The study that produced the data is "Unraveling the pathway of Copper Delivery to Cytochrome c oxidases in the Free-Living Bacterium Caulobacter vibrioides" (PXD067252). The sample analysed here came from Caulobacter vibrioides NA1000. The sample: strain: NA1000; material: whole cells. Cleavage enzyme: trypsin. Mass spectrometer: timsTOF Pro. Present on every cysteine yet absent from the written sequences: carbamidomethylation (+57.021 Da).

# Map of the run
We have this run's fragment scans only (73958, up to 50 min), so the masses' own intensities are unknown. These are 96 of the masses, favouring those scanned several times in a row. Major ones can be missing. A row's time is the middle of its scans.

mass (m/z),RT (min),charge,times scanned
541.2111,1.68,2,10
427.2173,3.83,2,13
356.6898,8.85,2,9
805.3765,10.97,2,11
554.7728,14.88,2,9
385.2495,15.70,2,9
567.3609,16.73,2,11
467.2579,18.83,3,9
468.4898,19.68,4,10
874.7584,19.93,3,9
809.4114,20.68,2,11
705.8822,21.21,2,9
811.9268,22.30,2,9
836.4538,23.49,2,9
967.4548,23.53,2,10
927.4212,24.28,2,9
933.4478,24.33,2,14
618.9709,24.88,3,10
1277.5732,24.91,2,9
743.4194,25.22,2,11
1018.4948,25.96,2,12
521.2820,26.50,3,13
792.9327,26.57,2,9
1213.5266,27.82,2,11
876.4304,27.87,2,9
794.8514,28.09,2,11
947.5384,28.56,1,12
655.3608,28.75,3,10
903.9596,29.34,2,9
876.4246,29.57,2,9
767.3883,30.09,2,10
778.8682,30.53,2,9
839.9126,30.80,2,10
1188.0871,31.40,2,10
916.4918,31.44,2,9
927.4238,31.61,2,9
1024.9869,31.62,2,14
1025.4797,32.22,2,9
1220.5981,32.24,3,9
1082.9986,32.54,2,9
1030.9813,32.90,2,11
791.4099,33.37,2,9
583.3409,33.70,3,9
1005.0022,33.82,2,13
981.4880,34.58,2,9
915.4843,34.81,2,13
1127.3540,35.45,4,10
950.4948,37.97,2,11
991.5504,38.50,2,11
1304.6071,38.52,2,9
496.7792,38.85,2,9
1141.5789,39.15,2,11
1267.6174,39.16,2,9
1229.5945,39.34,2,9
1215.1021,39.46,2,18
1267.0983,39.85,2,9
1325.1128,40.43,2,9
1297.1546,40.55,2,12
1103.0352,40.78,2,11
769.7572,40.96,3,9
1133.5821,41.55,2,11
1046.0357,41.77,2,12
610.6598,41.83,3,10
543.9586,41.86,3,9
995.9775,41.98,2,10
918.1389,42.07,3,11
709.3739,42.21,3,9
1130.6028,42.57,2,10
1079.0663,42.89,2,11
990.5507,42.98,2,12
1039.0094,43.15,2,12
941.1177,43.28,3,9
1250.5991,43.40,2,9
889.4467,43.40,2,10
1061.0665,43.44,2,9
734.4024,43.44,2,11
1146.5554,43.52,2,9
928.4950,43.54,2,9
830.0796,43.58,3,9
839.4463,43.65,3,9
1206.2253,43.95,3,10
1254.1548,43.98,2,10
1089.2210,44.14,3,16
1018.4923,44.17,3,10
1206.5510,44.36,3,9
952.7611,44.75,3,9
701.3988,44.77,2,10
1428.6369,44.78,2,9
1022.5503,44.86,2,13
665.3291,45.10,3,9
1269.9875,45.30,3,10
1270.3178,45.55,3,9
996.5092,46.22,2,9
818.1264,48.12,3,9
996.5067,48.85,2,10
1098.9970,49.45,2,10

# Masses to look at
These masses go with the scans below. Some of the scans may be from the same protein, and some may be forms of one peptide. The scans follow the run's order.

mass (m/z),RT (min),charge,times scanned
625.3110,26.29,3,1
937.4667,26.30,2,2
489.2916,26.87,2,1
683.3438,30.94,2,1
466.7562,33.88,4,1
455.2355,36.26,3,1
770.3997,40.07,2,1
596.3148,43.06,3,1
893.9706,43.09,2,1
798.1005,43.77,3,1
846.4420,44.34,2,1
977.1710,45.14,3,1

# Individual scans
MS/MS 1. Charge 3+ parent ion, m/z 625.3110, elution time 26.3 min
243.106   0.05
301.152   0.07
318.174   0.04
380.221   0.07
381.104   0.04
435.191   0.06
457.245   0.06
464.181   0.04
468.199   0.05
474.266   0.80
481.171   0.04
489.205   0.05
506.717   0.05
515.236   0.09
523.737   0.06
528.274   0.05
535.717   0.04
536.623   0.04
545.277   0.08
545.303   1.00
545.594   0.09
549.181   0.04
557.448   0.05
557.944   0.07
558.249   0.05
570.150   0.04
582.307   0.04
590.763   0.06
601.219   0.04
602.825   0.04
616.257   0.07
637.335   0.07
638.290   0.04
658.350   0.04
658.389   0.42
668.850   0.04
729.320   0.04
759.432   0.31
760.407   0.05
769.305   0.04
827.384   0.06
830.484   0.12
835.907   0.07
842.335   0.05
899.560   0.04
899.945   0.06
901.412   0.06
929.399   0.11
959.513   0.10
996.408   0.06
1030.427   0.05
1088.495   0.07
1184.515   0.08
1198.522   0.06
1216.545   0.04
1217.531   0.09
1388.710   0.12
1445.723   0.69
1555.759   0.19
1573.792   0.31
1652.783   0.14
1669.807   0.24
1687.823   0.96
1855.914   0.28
Likeliest peptide: SVNQGDADKEATIAGLER
Probability: 99%
Source protein: Transporter, major facilitator superfamily (CCNA_00788, A0A0H3C6A6)
Peak labels: NQ internal = 243.11; b3 = 301.15; y7(2+) = 380.22; y4-NH3 = 457.25; y4 = 474.27; y5-NH3 = 528.27; y5 = 545.30; b11(2+) = 558.25; y12(2+) = 637.34; y6 = 658.39; y7 = 759.43; b8-H2O = 769.31; y8 = 830.48; y16-NH3(2+) = 835.91; y9 = 959.51; b12-H2O = 1198.52; b12 = 1216.55; y13 = 1388.71; y14 = 1445.72; y15-H2O = 1555.76; y15 = 1573.79; y16-H2O = 1669.81; y16 = 1687.82

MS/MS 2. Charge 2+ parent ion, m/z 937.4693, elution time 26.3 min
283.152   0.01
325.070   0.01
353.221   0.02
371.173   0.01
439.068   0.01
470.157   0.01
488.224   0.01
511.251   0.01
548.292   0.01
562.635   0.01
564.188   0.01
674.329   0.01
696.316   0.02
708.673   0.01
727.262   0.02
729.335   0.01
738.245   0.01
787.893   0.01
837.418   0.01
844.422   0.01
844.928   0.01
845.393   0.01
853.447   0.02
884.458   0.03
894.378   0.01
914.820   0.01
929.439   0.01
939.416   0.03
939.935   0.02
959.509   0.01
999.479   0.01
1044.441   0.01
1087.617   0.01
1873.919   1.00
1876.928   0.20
Likeliest peptide: SVNQGDADKEATIAGLER
Probability: 90%
Source protein: Transporter, major facilitator superfamily (CCNA_00788, A0A0H3C6A6)
Peak labels: b15(2+) = 729.34; y16(2+) = 844.42; y16(2+) 13C = 844.93; y9 = 959.51; b10 = 1044.44; y10 = 1087.62; prec = 1873.92

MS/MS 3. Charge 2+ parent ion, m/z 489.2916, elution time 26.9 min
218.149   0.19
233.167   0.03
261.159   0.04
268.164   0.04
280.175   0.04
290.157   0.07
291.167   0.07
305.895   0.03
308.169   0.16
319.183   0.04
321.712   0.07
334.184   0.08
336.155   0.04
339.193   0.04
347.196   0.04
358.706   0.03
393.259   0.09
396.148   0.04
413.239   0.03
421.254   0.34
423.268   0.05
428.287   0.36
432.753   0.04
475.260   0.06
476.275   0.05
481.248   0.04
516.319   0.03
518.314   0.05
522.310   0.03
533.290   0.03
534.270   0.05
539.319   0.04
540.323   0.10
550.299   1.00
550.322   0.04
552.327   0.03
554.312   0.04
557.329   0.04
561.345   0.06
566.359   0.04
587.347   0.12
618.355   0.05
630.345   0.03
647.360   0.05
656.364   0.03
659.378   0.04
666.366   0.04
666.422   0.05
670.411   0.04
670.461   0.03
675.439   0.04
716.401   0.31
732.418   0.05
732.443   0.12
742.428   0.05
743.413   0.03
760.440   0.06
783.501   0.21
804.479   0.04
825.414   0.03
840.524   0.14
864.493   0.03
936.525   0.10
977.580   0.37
Likeliest peptide: HGLIEPLAK
Probability: 99%
Source protein: Single-stranded-DNA-specific exonuclease RecJ (recJ, A0A0H3C6L4)
Peak labels: y2 = 218.15; a3 = 280.18; b3-H2O = 290.16; b3 = 308.17; a4 = 393.26; GLIE internal = 413.24; b4 = 421.25; y4 = 428.29; y5-H2O = 539.32; b5 = 550.30; y5 = 557.33; b6 = 647.36; y6 = 670.41; a7 = 732.44; b7-H2O = 742.43; b7 = 760.44; y7 = 783.50; y8 = 840.52; prec = 977.58

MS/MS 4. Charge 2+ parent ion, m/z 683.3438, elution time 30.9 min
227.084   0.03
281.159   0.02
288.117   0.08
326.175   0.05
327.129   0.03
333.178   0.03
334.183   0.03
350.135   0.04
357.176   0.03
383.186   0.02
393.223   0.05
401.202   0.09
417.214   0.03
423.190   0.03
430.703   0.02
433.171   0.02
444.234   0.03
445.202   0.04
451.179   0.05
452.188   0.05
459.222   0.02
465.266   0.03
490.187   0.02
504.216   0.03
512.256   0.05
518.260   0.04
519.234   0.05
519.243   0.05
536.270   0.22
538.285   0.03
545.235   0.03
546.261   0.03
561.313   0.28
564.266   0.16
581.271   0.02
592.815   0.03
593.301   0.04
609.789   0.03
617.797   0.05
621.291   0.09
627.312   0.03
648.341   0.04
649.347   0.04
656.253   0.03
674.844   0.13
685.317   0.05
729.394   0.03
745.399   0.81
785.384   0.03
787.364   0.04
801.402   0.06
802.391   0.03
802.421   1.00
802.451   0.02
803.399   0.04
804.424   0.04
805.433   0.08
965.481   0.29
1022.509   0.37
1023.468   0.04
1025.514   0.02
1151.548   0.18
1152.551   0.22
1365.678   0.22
Likeliest peptide: LTEGYGPSPAAFR
Probability: 99%
Source protein: Single-stranded-DNA-specific exonuclease RecJ (recJ, A0A0H3C6L4)
Peak labels: TEG internal = 288.12; EGY internal = 350.14; y3 = 393.22; b4 = 401.20; TEGY internal = 451.18; a5 = 536.27; y5 = 561.31; b5 = 564.27; y12-H2O(2+) = 617.80; b6 = 621.29; y6 = 648.34; y7 = 745.40; b8-H2O = 787.36; y8 = 802.42; y9 = 965.48; y10 = 1022.51; y11 = 1151.55; y11 13C = 1152.55; prec = 1365.68

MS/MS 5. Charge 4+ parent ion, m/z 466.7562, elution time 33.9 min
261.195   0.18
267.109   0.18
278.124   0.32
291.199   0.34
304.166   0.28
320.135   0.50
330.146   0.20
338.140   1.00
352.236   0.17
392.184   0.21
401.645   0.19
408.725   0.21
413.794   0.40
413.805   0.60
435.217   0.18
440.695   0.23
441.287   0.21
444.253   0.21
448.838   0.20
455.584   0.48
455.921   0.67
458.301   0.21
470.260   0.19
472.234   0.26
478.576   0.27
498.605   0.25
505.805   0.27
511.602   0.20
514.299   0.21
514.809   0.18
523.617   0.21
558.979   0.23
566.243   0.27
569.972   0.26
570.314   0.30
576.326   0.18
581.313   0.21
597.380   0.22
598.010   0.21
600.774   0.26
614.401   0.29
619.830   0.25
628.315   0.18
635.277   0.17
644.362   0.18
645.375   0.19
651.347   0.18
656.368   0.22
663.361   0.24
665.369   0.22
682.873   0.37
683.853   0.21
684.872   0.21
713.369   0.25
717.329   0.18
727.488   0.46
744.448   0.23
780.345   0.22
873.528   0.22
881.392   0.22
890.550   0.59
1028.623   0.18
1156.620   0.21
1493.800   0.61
Likeliest peptide: GVTLEHAEHYLRPTLK
Probability: 99%
Source protein: Single-stranded-DNA-specific exonuclease RecJ (recJ, A0A0H3C6L4)
Peak labels: y11(3+) = 455.58; y11(3+) 13C = 455.92; y4 = 458.30; y12(3+) = 498.61; y8(2+) = 514.30; y14(3+) = 569.97; y9-NH3(2+) = 570.31; y5-NH3 = 597.38; y5 = 614.40; y11(2+) = 682.87; y6 = 727.49; y7-NH3 = 873.53; y7 = 890.55; y12 = 1493.80

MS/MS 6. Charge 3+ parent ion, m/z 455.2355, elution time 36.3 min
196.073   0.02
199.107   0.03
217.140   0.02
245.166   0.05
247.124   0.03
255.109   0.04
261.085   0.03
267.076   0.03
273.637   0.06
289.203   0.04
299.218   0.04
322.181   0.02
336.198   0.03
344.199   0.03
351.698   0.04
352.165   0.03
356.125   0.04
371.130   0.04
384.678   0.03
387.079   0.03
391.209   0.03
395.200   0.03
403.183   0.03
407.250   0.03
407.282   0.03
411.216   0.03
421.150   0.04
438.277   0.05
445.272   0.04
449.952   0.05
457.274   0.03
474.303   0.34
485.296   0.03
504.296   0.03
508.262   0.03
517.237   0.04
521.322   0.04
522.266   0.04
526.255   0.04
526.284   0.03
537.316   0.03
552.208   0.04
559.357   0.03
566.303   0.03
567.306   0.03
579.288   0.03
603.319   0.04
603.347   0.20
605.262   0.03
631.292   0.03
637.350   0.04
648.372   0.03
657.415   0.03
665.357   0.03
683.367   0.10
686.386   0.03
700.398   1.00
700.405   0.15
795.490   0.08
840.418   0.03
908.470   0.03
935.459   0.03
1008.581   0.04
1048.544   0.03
Likeliest peptide: no reliable match

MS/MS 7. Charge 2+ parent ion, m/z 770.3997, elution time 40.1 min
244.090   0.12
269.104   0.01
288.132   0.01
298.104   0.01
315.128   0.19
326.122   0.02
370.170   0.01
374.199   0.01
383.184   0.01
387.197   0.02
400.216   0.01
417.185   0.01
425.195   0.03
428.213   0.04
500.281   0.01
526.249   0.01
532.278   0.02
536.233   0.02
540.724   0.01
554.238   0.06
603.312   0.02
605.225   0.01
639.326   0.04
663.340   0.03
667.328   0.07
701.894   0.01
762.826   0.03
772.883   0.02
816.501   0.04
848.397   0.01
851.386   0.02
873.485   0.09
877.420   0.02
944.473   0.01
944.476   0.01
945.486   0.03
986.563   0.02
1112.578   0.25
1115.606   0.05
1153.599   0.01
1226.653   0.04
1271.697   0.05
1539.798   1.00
Likeliest peptide: HMGVELPIYIPDR
Probability: 99%
Source protein: Single-stranded-DNA-specific exonuclease RecJ (recJ, A0A0H3C6L4)
Peak labels: b2 = 269.10; b3 = 326.12; y3-NH3 = 370.17; y3 = 387.20; b4 = 425.20; y4 = 500.28; b5-H2O = 536.23; b5 = 554.24; a6 = 639.33; y5 = 663.34; b6 = 667.33; y7 = 873.49; y8 = 986.56; y9 = 1115.61; b10 = 1153.60; y11 = 1271.70; prec = 1539.80

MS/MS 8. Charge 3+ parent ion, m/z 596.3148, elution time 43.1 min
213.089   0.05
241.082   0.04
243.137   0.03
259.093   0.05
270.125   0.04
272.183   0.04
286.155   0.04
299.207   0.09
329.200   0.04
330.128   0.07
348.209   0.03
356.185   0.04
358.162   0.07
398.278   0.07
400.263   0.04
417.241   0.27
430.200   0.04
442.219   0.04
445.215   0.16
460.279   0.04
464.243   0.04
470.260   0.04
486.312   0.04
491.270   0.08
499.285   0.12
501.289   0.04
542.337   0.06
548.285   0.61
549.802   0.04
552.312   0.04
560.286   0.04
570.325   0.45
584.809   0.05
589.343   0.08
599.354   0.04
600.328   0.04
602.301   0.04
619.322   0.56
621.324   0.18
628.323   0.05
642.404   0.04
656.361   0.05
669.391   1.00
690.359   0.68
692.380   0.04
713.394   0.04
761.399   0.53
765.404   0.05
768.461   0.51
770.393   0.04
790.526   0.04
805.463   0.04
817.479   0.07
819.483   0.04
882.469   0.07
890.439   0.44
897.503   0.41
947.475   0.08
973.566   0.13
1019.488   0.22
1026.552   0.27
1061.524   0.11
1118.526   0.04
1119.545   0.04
Likeliest peptide: KAVEAAVVEEAAAMLER
Probability: 99%
Source protein: Single-stranded-DNA-specific exonuclease RecJ (recJ, A0A0H3C6L4)
Peak labels: EE-H2O internal = 241.08; EE internal = 259.09; y2-H2O = 286.16; b3 = 299.21; EEA internal = 330.13; VEE internal = 358.16; y3 = 417.24; b5 = 499.29; y4 = 548.29; b6-H2O = 552.31; b6 = 570.33; b12(2+) = 584.81; y5-NH3 = 602.30; y5 = 619.32; b7 = 669.39; y6 = 690.36; y7 = 761.40; b8 = 768.46; y8 = 890.44; b9 = 897.50; y9 = 1019.49; b10 = 1026.55

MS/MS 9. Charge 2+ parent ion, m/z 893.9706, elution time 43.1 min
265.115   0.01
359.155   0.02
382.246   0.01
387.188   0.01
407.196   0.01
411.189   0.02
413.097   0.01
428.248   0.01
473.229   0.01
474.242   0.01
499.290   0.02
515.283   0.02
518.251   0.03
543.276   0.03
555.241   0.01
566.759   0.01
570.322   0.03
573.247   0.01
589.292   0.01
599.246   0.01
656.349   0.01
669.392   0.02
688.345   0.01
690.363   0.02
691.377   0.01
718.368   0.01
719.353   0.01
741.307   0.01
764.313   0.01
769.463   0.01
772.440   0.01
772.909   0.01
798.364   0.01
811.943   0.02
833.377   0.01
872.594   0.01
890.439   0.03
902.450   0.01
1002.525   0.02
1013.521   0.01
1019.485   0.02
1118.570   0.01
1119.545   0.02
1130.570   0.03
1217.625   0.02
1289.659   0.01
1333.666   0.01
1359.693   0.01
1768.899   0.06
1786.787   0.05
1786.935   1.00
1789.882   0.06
Same neutral mass as scan 8, in a different charge state and at about the same time. Recurring here: that scan's b5, b6, b7, y6, y8 and y9.
Likeliest peptide: KAVEAAVVEEAAAMLER
Probability: 90%
Source protein: Single-stranded-DNA-specific exonuclease RecJ (recJ, A0A0H3C6L4)
Peak labels: b4 = 428.25; b5 = 499.29; b6 = 570.32; b7 = 669.39; y6 = 690.36; y8 = 890.44; y9 = 1019.49; y10 = 1118.57; y11 = 1217.63; y13 = 1359.69; prec = 1786.94
Probably co-isolated: ALSDVGLEVELAAEDVR, charge 2, m/z 893.46; its peaks: b4 = 387.19; b6 = 543.28; y5 = 589.29; b10 = 1013.52; y10 = 1130.57

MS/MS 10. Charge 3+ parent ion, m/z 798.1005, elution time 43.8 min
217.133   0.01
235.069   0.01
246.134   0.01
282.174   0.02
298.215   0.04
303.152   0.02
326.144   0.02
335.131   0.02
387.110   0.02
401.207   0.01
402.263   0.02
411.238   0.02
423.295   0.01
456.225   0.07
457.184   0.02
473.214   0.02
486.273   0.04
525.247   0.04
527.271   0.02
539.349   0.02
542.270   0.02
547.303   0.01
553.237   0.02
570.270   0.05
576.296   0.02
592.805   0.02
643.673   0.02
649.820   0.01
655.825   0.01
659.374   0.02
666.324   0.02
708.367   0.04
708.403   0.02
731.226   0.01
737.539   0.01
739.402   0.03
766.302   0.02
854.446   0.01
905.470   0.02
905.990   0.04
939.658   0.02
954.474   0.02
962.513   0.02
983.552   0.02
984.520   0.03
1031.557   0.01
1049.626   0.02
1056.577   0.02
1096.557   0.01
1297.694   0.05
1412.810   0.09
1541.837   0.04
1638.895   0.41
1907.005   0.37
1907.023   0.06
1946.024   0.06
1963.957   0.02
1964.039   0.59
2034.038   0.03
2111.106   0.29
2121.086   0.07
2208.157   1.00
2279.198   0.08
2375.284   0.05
Likeliest peptide: LAPFGPGNPEPLFALSQVRPER
Probability: 90%
Source protein: Single-stranded-DNA-specific exonuclease RecJ (recJ, A0A0H3C6L4)
Peak labels: GPGN internal = 326.14; y3 = 401.21; b4-H2O = 411.24; PFGPG internal = 456.23; b5 = 486.27; PFGPGN internal = 570.27; y7-NH3 = 854.45; y16(2+) = 905.47; y12 = 1412.81; y13 = 1541.84; y14 = 1638.90; y17 = 1907.01; y18-H2O = 1946.02; y18 = 1964.04; y19 = 2111.11; y20 = 2208.16; y21 = 2279.20

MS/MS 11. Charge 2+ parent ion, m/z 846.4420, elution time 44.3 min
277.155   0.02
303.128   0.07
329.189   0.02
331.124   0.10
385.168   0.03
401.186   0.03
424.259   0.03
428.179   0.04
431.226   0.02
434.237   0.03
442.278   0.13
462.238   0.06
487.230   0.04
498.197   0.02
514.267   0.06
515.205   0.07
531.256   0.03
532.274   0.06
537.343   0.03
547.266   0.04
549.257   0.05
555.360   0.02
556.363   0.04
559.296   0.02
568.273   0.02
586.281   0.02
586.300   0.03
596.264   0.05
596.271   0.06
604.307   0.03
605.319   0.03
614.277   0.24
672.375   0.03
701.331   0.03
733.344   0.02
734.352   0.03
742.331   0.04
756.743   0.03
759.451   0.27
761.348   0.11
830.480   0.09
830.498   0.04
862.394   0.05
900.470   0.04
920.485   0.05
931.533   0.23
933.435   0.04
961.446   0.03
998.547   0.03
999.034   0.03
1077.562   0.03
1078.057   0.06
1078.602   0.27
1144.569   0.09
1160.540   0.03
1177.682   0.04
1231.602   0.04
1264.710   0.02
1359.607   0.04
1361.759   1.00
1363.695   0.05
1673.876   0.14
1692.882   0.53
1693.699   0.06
Likeliest peptide: GSGEPSVFTAGFILGPR
Probability: 99%
Source protein: Single-stranded-DNA-specific exonuclease RecJ (recJ, A0A0H3C6L4)
Peak labels: a4 = 303.13; y3 = 329.19; b4 = 331.12; b5 = 428.18; PSVF internal = 431.23; y4 = 442.28; b6 = 515.21; PSVFT internal = 532.27; y5 = 555.36; a7 = 586.28; b7-H2O = 596.26; b7 = 614.28; y13-H2O(2+) = 672.38; y7 = 759.45; b8 = 761.35; y8 = 830.48; b9 = 862.39; y9 = 931.53; b10 = 933.44; y10 = 1078.60; y11 = 1177.68; y12 = 1264.71; y13 = 1361.76; b14 = 1363.70

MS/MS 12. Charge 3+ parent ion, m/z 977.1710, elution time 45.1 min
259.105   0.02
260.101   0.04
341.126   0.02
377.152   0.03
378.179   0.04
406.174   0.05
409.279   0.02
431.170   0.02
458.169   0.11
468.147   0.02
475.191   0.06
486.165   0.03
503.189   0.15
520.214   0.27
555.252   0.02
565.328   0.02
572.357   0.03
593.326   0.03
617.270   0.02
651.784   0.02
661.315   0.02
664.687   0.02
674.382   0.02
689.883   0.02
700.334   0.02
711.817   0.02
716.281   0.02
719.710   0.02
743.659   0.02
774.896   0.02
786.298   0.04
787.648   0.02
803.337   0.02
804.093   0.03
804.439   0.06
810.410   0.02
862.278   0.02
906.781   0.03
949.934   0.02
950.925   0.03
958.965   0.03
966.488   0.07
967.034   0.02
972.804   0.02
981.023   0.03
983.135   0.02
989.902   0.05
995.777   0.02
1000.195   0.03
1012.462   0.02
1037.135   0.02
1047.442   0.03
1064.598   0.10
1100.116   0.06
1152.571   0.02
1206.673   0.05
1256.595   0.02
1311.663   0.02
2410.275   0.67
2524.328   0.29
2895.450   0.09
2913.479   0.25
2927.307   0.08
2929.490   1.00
Likeliest peptide: GSNFNPDAPVIVVAGDDWHPGVIGIVAGR
Probability: 45%
Alternatives: GSNFNPDAPVLVVAGDDWHPGVIGIVAGR (45%)
Source protein: Single-stranded-DNA-specific exonuclease RecJ (recJ, A0A0H3C6L4)
Peak labels for the leading candidate: b3 = 259.11; a4 = 378.18; b4 = 406.17; PVIV internal = 409.28; b5-NH3 = 503.19; b5 = 520.21; y6 = 572.36; PDAPVI internal = 593.33; b6 = 617.27; y15(2+) = 774.90; b8-NH3 = 786.30; b8 = 803.34; y16(2+) = 810.41; y24 = 2410.28; y25 = 2524.33; prec = 2929.49

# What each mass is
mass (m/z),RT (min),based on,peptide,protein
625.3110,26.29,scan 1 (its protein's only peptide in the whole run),SVNQGDADKEATIAGLER,"Transporter, major facilitator superfamily (A0A0H3C6A6) (rests on one peptide)"
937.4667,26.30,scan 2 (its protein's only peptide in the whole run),SVNQGDADKEATIAGLER,"Transporter, major facilitator superfamily (A0A0H3C6A6) (rests on one peptide)"
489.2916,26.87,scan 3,HGLIEPLAK,recJ
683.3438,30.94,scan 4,LTEGYGPSPAAFR,recJ
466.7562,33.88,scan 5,GVTLEHAEHYLRPTLK,recJ
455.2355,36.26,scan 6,not assigned,-
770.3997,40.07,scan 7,HMGVELPIYIPDR,recJ
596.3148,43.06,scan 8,KAVEAAVVEEAAAMLER,recJ
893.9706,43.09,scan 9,KAVEAAVVEEAAAMLER,recJ
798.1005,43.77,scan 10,LAPFGPGNPEPLFALSQVRPER,recJ
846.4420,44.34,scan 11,GSGEPSVFTAGFILGPR,recJ
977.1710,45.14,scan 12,GSNFNPDAPVIVVAGDDWHPGVIGIVAGR (I or L uncertain),recJ

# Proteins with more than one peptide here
- Scans 3, 4, 5, 7, 8, 9, 10, 11 and 12: 8 peptides of Single-stranded-DNA-specific exonuclease RecJ (recJ, A0A0H3C6L4). These scans cover residues 43-51, 57-72, 124-149, 297-313, 353-398 and 508-529 of its 606 residues.